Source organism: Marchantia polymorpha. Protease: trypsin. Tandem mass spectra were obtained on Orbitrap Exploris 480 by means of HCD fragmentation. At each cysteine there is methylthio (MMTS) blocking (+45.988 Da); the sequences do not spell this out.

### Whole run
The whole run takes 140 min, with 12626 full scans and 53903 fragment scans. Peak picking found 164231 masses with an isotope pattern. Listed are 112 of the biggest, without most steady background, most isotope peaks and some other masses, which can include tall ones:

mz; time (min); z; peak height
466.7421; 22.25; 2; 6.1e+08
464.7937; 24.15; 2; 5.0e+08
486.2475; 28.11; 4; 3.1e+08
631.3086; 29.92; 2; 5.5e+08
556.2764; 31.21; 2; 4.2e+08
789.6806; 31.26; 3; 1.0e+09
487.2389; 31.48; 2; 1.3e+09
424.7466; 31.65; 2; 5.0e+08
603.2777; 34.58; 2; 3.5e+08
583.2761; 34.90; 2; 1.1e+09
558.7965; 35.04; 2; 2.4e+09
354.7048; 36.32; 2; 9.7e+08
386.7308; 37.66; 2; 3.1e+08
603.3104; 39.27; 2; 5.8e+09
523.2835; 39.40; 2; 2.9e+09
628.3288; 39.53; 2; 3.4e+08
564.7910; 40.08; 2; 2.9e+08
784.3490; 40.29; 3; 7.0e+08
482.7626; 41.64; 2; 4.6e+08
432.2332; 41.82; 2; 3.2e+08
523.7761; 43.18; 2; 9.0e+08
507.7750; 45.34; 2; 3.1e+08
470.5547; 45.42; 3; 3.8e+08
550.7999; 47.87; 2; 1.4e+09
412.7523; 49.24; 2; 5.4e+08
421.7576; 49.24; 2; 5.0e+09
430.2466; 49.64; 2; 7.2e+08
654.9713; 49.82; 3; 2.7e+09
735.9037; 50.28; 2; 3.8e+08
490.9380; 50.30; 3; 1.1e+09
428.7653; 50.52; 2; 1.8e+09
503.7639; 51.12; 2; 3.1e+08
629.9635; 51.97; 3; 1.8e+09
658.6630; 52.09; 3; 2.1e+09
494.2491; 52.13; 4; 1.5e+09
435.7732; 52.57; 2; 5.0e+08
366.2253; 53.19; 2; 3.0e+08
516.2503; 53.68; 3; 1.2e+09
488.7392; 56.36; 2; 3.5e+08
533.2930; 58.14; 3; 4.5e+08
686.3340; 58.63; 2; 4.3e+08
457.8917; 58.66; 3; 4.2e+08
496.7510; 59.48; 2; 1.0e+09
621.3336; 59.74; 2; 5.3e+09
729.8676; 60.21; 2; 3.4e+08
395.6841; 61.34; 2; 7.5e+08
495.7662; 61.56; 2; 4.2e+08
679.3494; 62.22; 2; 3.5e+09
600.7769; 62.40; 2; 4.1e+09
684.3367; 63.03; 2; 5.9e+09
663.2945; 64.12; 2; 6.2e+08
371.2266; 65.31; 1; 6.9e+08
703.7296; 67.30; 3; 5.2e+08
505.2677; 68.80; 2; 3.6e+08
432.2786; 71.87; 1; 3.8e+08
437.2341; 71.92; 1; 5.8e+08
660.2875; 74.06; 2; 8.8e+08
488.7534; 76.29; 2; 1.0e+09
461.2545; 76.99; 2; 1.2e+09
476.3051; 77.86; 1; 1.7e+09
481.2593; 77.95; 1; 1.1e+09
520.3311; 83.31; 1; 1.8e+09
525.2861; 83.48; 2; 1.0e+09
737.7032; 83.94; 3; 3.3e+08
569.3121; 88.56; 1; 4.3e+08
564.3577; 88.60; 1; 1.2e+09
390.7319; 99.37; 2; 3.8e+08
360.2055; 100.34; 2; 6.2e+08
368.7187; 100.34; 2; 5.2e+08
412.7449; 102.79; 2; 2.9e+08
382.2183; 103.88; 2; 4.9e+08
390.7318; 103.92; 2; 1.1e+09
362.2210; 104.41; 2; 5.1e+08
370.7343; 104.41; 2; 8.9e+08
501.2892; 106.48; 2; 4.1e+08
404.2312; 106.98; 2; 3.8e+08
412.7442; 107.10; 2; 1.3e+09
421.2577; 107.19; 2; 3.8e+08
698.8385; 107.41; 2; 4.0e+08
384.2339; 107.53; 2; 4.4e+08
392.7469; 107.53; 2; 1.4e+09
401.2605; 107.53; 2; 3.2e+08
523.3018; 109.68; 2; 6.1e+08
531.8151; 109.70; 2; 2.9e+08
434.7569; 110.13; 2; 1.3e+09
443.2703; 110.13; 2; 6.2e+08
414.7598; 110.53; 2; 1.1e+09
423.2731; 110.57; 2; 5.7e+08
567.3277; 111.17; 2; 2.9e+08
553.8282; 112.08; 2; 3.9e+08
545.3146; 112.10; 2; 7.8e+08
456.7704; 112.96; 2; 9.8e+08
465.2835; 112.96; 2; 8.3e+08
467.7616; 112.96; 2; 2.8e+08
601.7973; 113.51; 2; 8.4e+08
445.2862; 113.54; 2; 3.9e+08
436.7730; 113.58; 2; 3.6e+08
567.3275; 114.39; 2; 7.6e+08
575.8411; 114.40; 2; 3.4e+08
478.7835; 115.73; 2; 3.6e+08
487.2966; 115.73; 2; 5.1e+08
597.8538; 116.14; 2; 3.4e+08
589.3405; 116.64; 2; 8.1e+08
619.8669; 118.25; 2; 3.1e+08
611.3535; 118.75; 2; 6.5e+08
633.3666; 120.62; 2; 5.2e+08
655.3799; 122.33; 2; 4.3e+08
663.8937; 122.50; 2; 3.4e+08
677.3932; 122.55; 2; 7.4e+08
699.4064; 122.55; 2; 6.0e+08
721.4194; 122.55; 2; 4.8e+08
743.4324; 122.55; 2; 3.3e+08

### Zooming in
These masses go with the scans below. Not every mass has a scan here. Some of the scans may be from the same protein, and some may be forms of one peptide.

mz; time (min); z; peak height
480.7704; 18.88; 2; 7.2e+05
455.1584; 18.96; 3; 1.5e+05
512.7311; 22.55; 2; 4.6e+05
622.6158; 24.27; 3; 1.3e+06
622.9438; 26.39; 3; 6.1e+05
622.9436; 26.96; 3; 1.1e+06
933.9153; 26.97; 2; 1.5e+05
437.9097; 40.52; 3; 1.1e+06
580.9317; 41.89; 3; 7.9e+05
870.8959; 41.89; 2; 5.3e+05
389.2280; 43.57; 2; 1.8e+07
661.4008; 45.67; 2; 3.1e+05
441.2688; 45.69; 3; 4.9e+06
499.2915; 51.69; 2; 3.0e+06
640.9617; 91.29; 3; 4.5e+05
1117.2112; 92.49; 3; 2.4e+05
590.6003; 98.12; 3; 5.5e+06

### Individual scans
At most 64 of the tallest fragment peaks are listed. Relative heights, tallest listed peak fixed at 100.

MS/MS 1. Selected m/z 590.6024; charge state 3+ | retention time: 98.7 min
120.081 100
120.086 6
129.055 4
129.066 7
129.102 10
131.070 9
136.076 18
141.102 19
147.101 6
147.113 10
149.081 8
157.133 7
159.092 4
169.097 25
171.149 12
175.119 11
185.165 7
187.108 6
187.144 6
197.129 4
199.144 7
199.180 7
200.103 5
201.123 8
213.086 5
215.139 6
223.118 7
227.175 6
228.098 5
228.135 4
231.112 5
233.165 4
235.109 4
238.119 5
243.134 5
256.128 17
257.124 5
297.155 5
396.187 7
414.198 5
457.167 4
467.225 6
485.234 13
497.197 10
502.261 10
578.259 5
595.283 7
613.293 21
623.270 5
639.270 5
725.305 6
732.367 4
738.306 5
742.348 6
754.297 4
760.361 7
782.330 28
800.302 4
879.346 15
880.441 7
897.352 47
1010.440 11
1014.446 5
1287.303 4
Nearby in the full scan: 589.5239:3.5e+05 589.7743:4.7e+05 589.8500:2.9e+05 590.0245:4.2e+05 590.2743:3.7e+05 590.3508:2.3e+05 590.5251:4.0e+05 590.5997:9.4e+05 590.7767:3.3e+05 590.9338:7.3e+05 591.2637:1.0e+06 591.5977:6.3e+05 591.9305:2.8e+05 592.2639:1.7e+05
Peptide call: unknown

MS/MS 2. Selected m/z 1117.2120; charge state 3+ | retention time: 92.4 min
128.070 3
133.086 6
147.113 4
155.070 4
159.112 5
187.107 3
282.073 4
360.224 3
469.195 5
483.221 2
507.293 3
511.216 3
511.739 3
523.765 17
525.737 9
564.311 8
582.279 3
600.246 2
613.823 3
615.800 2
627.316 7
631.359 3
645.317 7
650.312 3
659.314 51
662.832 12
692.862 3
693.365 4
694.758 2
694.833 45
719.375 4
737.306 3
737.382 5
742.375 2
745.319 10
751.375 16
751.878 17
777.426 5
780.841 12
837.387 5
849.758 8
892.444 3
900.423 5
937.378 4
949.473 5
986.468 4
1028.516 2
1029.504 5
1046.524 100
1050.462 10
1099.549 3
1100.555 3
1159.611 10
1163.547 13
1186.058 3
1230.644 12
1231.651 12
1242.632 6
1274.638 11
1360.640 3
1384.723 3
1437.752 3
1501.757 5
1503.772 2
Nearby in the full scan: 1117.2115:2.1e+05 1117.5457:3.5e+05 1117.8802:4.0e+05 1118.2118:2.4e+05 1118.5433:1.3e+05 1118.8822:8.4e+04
Peptide call: unknown

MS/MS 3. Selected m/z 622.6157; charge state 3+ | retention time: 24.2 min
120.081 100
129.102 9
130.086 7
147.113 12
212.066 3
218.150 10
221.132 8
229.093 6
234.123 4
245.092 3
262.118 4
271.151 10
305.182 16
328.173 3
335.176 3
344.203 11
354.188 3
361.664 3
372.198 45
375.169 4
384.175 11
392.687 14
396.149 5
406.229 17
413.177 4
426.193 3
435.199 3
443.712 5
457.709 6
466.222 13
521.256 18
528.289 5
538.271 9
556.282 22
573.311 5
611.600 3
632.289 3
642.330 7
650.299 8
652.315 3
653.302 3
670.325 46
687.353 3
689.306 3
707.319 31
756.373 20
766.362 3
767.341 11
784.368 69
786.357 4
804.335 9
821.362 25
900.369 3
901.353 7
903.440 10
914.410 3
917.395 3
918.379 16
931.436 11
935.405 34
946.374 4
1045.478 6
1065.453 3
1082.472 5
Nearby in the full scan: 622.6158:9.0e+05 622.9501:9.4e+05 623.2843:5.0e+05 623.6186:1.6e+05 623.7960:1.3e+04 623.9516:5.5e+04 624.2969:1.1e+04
Peptide call: RNTPSNNFNNGEDTSAK - 0.99
Protein: Uncharacterized protein (AXG93_4831s1400, A0A176W8N4)
Marked peaks: 147.113 y1 | 218.150 y2 | 305.182 y3 | 406.229 y4 | 521.256 y5 | 650.299 y6 | 707.319 y7 | 821.362 y8 | 935.405 y9 | 1082.472 y10 | 271.151 b2 | 372.198 b3 | 556.282 b5 | 670.325 b6 | 784.368 b7 | 392.687 b7^2 | 931.436 b8 | 466.222 b8^2 | 1045.478 b9 | 129.102 y1-H2O | 130.086 y1-NH3 | 632.289 y6-H2O | 689.306 y7-H2O | 804.335 y8-NH3 | 917.395 y9-H2O | 918.379 y9-NH3 | 1065.453 y10-NH3 | 354.188 b3-H2O | 538.271 b5-H2O | 652.315 b6-H2O | 653.302 b6-NH3 | 766.362 b7-H2O | 767.341 b7-NH3 | 384.175 b7-NH3^2 | 914.410 b8-NH3 | 457.709 b8-NH3^2 | 344.203 a3 | 528.289 a5 | 642.330 a6 | 756.373 a7 | 903.440 a8 | 229.093 NN internal | 234.123 NF-CO internal | 262.118 NF internal | 413.177 PSNN internal | 120.081 imm. F

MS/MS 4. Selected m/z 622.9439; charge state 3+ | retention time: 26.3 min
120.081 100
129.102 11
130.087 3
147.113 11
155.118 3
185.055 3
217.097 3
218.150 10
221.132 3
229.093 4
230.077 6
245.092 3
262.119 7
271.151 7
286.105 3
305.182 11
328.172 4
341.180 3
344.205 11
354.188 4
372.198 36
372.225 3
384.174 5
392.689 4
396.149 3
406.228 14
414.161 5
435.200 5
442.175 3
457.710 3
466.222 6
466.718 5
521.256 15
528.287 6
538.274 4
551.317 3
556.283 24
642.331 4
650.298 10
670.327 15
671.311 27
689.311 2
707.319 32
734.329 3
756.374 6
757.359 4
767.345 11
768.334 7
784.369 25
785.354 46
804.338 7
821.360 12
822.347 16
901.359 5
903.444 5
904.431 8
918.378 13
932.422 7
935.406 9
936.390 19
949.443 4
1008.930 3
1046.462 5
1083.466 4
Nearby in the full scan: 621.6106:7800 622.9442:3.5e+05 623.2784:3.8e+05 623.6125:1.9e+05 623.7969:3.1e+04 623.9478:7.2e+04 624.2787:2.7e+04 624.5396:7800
Peptide call: RNTPSNN(+0.98)FNNGEDTSAK - 0.30 or RNTPSNNFN(+0.98)NGEDTSAK - 0.25 or RNTPSN(+0.98)NFNNGEDTSAK - 0.25 or RNTPSNNFNN(+0.98)GEDTSAK - 0.05
Localization is not certain.
Protein: Uncharacterized protein (AXG93_4831s1400, A0A176W8N4)
Marked peaks, taking the likeliest candidate: 147.113 y1 | 218.150 y2 | 305.182 y3 | 406.228 y4 | 521.256 y5 | 650.298 y6 | 707.319 y7 | 821.360 y8 | 935.406 y9 | 271.151 b2 | 372.198 b3 | 556.283 b5 | 670.327 b6 | 785.354 b7 | 932.422 b8 | 466.718 b8^2 | 1046.462 b9 | 129.102 y1-H2O | 130.087 y1-NH3 | 689.311 y7-H2O | 804.338 y8-NH3 | 918.378 y9-NH3 | 354.188 b3-H2O | 538.274 b5-H2O | 767.345 b7-H2O | 768.334 b7-NH3 | 384.174 b7-H2O^2 | 457.710 b8-H2O^2 | 344.205 a3 | 528.287 a5 | 642.331 a6 | 757.359 a7 | 904.431 a8 | 229.093 NN internal | 230.077 NN(+0.98) internal | 262.119 FN internal | 414.161 PSNN(+0.98) internal | 120.081 imm. F

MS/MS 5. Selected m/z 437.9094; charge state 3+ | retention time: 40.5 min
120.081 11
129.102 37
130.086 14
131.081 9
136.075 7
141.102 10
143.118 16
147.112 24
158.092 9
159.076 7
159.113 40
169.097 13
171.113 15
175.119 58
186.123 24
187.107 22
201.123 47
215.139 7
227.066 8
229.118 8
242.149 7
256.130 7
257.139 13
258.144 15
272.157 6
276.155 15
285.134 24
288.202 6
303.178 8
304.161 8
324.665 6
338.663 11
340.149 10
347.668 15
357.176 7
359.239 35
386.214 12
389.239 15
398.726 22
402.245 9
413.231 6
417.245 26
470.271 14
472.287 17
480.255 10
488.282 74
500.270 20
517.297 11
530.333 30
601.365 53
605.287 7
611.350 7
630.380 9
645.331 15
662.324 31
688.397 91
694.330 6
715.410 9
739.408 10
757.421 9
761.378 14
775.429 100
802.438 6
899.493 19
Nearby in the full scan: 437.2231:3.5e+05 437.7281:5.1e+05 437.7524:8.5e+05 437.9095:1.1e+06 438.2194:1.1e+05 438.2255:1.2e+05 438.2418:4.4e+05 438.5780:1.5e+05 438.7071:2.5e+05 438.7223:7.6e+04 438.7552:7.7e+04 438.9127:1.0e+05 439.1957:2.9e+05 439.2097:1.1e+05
Peptide call: HFKPSNIEAIR - 0.99
Protein: Uncharacterized protein (AXG93_4831s1400, A0A176W8N4)
Marked peaks: 175.119 y1 | 288.202 y2 | 359.239 y3 | 488.282 y4 | 601.365 y5 | 715.410 y6 | 802.438 y7 | 899.493 y8 | 285.134 b2 | 413.231 b3 | 158.092 y1-NH3 | 470.271 y4-H2O | 694.330 b6-NH3 | 347.668 b6-NH3^2 | 257.139 a2 | 357.176 NIE internal | 120.081 imm. F

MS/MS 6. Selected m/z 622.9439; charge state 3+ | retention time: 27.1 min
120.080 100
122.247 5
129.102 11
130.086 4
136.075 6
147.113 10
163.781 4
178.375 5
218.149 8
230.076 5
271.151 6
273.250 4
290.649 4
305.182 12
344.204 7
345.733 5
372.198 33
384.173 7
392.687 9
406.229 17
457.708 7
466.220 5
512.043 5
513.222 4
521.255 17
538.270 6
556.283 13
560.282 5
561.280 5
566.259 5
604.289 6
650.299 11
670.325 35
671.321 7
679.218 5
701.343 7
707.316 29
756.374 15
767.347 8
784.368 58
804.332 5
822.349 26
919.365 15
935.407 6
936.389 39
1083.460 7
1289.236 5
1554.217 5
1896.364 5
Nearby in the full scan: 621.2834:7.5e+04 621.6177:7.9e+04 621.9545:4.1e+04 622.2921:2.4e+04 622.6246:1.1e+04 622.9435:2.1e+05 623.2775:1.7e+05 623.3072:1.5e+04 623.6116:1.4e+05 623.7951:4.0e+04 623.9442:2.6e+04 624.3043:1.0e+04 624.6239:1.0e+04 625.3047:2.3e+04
Against scan 3, the neutral mass is about 0.98 Da heavier. Recurring here: scan 3's b8^2, y1, y2, y3, y4, y5, y6 and y7. Moved by the same mass: scan 3's y8 to 822.349, y9 to 936.389, y10 to 1083.460.
Peptide call: RNTPSNNFNN(+0.98)GEDTSAK - 0.98
Protein: Uncharacterized protein (AXG93_4831s1400, A0A176W8N4)
Marked peaks: 147.113 y1 | 218.149 y2 | 305.182 y3 | 406.229 y4 | 521.255 y5 | 650.299 y6 | 707.316 y7 | 822.349 y8 | 936.389 y9 | 1083.460 y10 | 271.151 b2 | 372.198 b3 | 556.283 b5 | 670.325 b6 | 784.368 b7 | 392.687 b7^2 | 466.220 b8^2 | 129.102 y1-H2O | 130.086 y1-NH3 | 804.332 y8-H2O | 919.365 y9-NH3 | 538.270 b5-H2O | 767.347 b7-NH3 | 384.173 b7-NH3^2 | 457.708 b8-NH3^2 | 344.204 a3 | 756.374 a7 | 230.076 NN(+0.98) internal | 120.080 imm. F

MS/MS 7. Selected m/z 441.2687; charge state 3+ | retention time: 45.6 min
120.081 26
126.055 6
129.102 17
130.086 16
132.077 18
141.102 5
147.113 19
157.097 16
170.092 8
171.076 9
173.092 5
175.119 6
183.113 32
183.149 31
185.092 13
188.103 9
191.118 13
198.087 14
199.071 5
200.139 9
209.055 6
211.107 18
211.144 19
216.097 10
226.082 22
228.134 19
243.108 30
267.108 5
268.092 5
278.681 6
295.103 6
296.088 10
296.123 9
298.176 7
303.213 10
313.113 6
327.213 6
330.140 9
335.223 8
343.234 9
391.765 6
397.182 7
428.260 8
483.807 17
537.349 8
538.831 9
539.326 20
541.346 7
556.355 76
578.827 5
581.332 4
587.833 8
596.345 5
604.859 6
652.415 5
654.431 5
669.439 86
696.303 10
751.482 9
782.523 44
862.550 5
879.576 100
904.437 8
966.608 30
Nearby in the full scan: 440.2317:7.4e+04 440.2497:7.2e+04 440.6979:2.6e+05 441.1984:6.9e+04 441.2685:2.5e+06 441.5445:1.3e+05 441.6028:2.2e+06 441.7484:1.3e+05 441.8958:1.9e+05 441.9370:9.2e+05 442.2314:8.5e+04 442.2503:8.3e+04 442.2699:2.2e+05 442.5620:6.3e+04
Peptide call: LNQSPLLGRPVK - 0.99
Protein: Uncharacterized protein (AXG93_4831s1400, A0A176W8N4)
Marked peaks: 147.113 y1 | 343.234 y3 | 556.355 y5 | 278.681 y5^2 | 669.439 y6 | 335.223 y6^2 | 782.523 y7 | 391.765 y7^2 | 879.576 y8 | 966.608 y9 | 483.807 y9^2 | 604.859 y11^2 | 228.134 b2 | 129.102 y1-H2O | 130.086 y1-NH3 | 539.326 y5-NH3 | 652.415 y6-NH3 | 862.550 y8-NH3 | 538.831 y10-H2O^2 | 596.345 y11-NH3^2 | 211.107 b2-NH3 | 200.139 a2 | 157.097 SP-CO internal | 183.149 PL-CO internal | 185.092 SP internal | 188.103 QS-CO internal | 198.087 QS-H2O internal | 211.144 PL internal | 216.097 QS internal | 243.108 NQ internal | 298.176 SPL internal | 327.213 LGR internal | 330.140 NQS internal | 537.349 PLLGR internal

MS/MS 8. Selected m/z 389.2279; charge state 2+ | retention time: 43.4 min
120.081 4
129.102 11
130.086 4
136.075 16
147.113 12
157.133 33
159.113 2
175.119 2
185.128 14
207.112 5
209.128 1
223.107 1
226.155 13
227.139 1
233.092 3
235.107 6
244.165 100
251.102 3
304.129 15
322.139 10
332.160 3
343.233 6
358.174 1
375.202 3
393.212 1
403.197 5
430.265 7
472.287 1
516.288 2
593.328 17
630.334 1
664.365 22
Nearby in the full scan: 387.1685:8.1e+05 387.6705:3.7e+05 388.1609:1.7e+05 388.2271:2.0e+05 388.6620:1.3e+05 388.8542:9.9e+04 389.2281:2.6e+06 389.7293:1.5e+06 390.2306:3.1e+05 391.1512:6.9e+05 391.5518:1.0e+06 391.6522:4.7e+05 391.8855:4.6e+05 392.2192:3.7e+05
Peptide call: IAYSVPK - 0.99
Protein: Uncharacterized protein (AXG93_4831s1400, A0A176W8N4)
Marked peaks: 147.113 y1 | 244.165 y2 | 343.233 y3 | 430.265 y4 | 593.328 y5 | 664.365 y6 | 185.128 b2 | 129.102 y1-H2O | 130.086 y1-NH3 | 226.155 y2-H2O | 227.139 y2-NH3 | 157.133 a2 | 207.112 AY-CO internal | 223.107 YS-CO internal | 233.092 YS-H2O internal | 235.107 AY internal | 251.102 YS internal | 304.129 AYS-H2O internal | 322.139 AYS internal | 136.075 imm. Y

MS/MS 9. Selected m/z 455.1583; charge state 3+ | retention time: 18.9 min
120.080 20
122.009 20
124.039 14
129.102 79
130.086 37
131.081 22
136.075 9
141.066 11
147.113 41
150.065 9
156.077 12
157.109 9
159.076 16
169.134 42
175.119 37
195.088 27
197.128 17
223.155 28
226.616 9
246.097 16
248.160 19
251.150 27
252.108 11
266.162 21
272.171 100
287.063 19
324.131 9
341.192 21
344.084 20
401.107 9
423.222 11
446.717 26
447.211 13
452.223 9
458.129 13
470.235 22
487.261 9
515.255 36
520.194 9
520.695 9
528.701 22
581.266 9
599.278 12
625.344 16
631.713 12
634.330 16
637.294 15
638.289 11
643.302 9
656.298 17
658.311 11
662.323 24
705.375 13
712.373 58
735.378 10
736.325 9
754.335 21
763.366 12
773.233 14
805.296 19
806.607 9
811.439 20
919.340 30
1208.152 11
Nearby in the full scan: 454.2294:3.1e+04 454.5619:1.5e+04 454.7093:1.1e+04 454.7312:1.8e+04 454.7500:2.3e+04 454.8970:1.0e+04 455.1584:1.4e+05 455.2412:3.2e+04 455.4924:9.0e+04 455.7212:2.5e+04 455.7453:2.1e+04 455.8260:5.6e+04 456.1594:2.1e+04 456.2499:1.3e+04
Peptide call: TGCHNCGEEGHK - 0.99
Protein: Uncharacterized protein (AXG93_4831s1400, A0A176W8N4)
Marked peaks: 147.113 y1 | 341.192 y3 | 470.235 y4 | 599.278 y5 | 656.298 y6 | 805.296 y7 | 919.340 y8 | 528.701 y9^2 | 631.713 y11^2 | 159.076 b2 | 129.102 y1-H2O | 130.086 y1-NH3 | 266.162 y2-H2O | 452.223 y4-H2O | 226.616 y4-H2O^2 | 581.266 y5-H2O | 638.289 y6-H2O | 520.194 y9-NH3^2 | 141.066 b2-H2O | 131.081 a2 | 324.131 EGH internal | 344.084 GCH internal | 401.107 CHN internal | 458.129 GCHN internal | 520.695 y9-NH3^2 M+1

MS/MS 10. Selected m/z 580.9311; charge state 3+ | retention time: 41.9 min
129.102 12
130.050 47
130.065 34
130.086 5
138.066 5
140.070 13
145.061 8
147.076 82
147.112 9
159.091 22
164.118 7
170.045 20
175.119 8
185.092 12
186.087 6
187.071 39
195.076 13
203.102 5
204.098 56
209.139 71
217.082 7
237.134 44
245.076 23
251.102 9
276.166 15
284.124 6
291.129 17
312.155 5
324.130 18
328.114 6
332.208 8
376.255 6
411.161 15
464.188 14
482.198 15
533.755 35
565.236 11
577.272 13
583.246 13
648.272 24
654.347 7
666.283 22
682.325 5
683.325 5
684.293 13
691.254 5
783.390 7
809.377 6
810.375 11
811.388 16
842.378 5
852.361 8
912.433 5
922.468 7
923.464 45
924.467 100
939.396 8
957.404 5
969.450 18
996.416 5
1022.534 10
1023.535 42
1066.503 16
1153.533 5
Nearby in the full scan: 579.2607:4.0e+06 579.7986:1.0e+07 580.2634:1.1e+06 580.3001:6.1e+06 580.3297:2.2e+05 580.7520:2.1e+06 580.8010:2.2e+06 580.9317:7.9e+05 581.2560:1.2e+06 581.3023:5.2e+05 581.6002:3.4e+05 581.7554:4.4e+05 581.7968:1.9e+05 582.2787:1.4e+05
Peptide call: ETDELSPGEEYDTKK - 0.90
Protein: Uncharacterized protein (AXG93_4831s1400, A0A176W8N4)
Marked peaks: 147.112 y1 | 376.255 y3 | 654.347 y5 | 783.390 y6 | 912.433 y7 | 969.450 y8 | 1066.503 y9 | 533.755 y9^2 | 1153.533 y10 | 577.272 y10^2 | 129.102 y1-H2O | 130.086 y1-NH3 | 328.114 b3-H2O | 203.102 a2

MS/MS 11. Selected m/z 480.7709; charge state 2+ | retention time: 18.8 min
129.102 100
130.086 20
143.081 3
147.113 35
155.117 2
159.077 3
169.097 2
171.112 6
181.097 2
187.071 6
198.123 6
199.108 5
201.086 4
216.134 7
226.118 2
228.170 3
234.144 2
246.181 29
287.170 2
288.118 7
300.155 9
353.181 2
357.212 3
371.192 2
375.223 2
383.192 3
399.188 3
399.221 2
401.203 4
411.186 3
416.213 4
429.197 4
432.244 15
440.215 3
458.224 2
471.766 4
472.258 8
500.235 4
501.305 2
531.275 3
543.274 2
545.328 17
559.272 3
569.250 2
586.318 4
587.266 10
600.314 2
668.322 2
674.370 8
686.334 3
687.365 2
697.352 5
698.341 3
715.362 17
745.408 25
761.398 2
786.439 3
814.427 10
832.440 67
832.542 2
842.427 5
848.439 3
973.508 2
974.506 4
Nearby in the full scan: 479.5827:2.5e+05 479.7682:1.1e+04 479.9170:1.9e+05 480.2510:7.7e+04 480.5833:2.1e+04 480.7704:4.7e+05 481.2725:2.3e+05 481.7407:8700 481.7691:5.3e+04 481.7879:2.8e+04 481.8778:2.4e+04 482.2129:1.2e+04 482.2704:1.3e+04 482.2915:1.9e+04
Peptide call: KSAELGEVK - 0.99
Protein: Uncharacterized protein (AXG93_4831s1400, A0A176W8N4)
Marked peaks: 147.113 y1 | 246.181 y2 | 375.223 y3 | 432.244 y4 | 545.328 y5 | 674.370 y6 | 745.408 y7 | 832.440 y8 | 216.134 b2 | 287.170 b3 | 416.213 b4 | 586.318 b6 | 715.362 b7 | 814.427 b8 | 129.102 y1-H2O | 130.086 y1-NH3 | 228.170 y2-H2O | 357.212 y3-H2O | 198.123 b2-H2O | 199.108 b2-NH3 | 399.188 b4-NH3 | 697.352 b7-H2O | 687.365 a7 | 786.439 a8 | 471.766 precursor-H2O^2 | 472.258 precursor-NH3^2 | 159.077 SA internal | 171.112 LG internal | 187.071 GE internal | 201.086 AE internal | 288.118 SAE internal | 300.155 ELG internal | 371.192 AELG internal | 399.221 LGEV internal | 401.203 SAEL internal | 429.197 ELGE internal

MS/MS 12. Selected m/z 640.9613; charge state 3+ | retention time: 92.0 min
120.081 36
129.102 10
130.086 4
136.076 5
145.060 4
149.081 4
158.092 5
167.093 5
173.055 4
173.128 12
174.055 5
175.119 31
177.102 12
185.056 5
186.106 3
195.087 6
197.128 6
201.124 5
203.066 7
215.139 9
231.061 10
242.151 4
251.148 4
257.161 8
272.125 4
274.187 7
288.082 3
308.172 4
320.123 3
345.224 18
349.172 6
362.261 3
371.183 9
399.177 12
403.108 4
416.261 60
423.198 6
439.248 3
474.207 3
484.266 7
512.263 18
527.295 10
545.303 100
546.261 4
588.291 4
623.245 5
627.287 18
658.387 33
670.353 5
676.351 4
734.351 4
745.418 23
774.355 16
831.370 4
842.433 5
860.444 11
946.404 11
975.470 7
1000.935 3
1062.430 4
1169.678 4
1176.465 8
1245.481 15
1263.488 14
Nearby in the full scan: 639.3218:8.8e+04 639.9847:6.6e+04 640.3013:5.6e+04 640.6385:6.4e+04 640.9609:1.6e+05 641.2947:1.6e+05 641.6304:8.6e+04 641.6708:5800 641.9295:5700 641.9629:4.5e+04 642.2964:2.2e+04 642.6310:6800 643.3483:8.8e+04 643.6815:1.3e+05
Peptide call: GFGHIDFGDDDSLEAAVR - 0.99
Protein: Uncharacterized protein (AXG93_4831s1400, A0A176W8N4)
Marked peaks: 175.119 y1 | 274.187 y2 | 345.224 y3 | 416.261 y4 | 545.303 y5 | 658.387 y6 | 745.418 y7 | 860.444 y8 | 975.470 y9 | 399.177 b4 | 512.263 b5 | 627.287 b6 | 774.355 b7 | 831.370 b8 | 946.404 b9 | 1176.465 b11 | 1263.488 b12 | 158.092 y1-NH3 | 257.161 y2-NH3 | 527.295 y5-H2O | 842.433 y8-H2O | 1245.481 b12-H2O | 623.245 b12-H2O^2 | 177.102 a2 | 371.183 a4 | 484.266 a5 | 145.060 GD-CO internal | 167.093 GH-CO internal | 173.055 GD internal | 173.128 SL-CO internal | 185.056 DS-H2O internal | 195.087 GH internal | 201.124 SL internal | 203.066 DS internal | 231.061 DD internal | 242.151 AAV internal | 251.148 HI internal | 272.125 EAA internal | 288.082 GDD internal | 308.172 GHI internal | 320.123 DFG internal | 403.108 GDDD internal | 423.198 GHID internal | 120.081 imm. F

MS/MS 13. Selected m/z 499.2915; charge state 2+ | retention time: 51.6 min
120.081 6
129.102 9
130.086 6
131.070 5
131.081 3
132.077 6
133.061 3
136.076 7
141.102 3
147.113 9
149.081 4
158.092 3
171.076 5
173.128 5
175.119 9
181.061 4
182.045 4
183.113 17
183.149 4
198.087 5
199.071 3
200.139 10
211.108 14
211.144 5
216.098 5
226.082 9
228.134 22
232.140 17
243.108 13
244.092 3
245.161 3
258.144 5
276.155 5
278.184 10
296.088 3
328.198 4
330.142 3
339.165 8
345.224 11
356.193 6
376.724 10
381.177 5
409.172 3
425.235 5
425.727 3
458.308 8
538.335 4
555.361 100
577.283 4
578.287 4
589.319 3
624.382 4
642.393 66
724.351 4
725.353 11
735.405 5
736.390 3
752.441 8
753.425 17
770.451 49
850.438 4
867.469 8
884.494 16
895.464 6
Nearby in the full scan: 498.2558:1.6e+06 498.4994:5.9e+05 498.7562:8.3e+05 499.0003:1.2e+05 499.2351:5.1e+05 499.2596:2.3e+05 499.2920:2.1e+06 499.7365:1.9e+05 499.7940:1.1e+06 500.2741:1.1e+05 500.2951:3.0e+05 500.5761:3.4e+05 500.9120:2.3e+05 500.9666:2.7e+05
Relative to scan 7, the neutral mass is about 324.22 Da lighter. The peaks in common include that scan's b2. Moved by the same mass: scan 7's y5 to 232.140 (y2 here), y6 to 345.224 (y3 here), y7 to 458.308 (y4 here), y8 to 555.361 (y5 here), y9 to 642.393 (y6 here).
Peptide call: LNQSPLLGR - 0.99
Protein: Uncharacterized protein (AXG93_4831s1400, A0A176W8N4)
Marked peaks: 175.119 y1 | 232.140 y2 | 345.224 y3 | 458.308 y4 | 555.361 y5 | 278.184 y5^2 | 642.393 y6 | 770.451 y7 | 884.494 y8 | 228.134 b2 | 356.193 b3 | 158.092 y1-NH3 | 538.335 y5-NH3 | 624.382 y6-H2O | 752.441 y7-H2O | 753.425 y7-NH3 | 376.724 y7-H2O^2 | 867.469 y8-NH3 | 211.108 b2-NH3 | 339.165 b3-NH3 | 200.139 a2 | 328.198 a3 | 183.149 PL-CO internal | 198.087 QS-H2O internal | 211.144 PL internal | 216.098 QS internal | 243.108 NQ internal | 330.142 NQS internal

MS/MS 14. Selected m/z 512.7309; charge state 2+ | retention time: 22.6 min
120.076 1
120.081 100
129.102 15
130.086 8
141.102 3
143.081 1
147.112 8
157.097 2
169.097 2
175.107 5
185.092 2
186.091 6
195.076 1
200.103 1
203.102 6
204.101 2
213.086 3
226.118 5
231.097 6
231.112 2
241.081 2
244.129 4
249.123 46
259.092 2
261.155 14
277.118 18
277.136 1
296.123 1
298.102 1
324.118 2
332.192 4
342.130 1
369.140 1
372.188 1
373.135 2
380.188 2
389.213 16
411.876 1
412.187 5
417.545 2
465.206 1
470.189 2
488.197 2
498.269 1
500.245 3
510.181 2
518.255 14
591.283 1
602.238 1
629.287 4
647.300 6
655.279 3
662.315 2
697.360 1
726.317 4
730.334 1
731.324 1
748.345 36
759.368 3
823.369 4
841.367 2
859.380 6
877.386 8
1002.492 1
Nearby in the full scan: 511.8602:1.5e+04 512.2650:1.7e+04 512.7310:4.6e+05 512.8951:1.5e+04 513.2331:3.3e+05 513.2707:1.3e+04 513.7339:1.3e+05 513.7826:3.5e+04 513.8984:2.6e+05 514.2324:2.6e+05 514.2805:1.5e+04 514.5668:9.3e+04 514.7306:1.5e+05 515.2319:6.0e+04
Peptide call: FETEEGANK - 0.99
Protein: Uncharacterized protein (AXG93_4831s1400, A0A176W8N4)
Marked peaks: 147.112 y1 | 261.155 y2 | 332.192 y3 | 389.213 y4 | 518.255 y5 | 647.300 y6 | 748.345 y7 | 877.386 y8 | 277.118 b2 | 129.102 y1-H2O | 130.086 y1-NH3 | 244.129 y2-NH3 | 372.188 y4-NH3 | 500.245 y5-H2O | 629.287 y6-H2O | 730.334 y7-H2O | 731.324 y7-NH3 | 859.380 y8-H2O | 249.123 a2 | 203.102 ET-CO internal | 213.086 ET-H2O internal | 231.097 ET internal | 241.081 EE-H2O internal | 259.092 EE internal | 120.081 imm. F

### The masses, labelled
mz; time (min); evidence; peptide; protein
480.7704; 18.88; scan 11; KSAELGEVK; Uncharacterized protein (A0A176W8N4)
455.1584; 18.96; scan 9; TGCHNCGEEGHK; Uncharacterized protein (A0A176W8N4)
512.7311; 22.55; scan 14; FETEEGANK; Uncharacterized protein (A0A176W8N4)
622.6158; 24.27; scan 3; RNTPSNNFNNGEDTSAK; Uncharacterized protein (A0A176W8N4)
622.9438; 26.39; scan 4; RNTPSNN(+0.98)FNNGEDTSAK (site uncertain); Uncharacterized protein (A0A176W8N4)
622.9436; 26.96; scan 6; RNTPSNNFNN(+0.98)GEDTSAK; Uncharacterized protein (A0A176W8N4)
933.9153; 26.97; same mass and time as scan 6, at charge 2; RNTPSNNFNN(+0.98)GEDTSAK; Uncharacterized protein (A0A176W8N4)
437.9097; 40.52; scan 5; HFKPSNIEAIR; Uncharacterized protein (A0A176W8N4)
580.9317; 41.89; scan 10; ETDELSPGEEYDTKK; Uncharacterized protein (A0A176W8N4)
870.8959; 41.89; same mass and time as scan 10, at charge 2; ETDELSPGEEYDTKK; Uncharacterized protein (A0A176W8N4)
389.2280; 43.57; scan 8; IAYSVPK; Uncharacterized protein (A0A176W8N4)
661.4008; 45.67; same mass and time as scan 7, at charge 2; LNQSPLLGRPVK; Uncharacterized protein (A0A176W8N4)
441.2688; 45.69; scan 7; LNQSPLLGRPVK; Uncharacterized protein (A0A176W8N4)
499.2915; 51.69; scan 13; LNQSPLLGR; Uncharacterized protein (A0A176W8N4)
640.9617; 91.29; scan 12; GFGHIDFGDDDSLEAAVR; Uncharacterized protein (A0A176W8N4)
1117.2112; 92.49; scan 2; unknown; -
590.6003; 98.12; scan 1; unknown; -

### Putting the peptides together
- Scans 3, 4, 5, 6, 7, 8, 9, 10, 11, 12, 13 and 14: 10 peptides of Uncharacterized protein (AXG93_4831s1400, A0A176W8N4). These scans cover residues 231-245, 292-300, 326-334, 363-373, 385-438 and 441-452 of its 477 residues.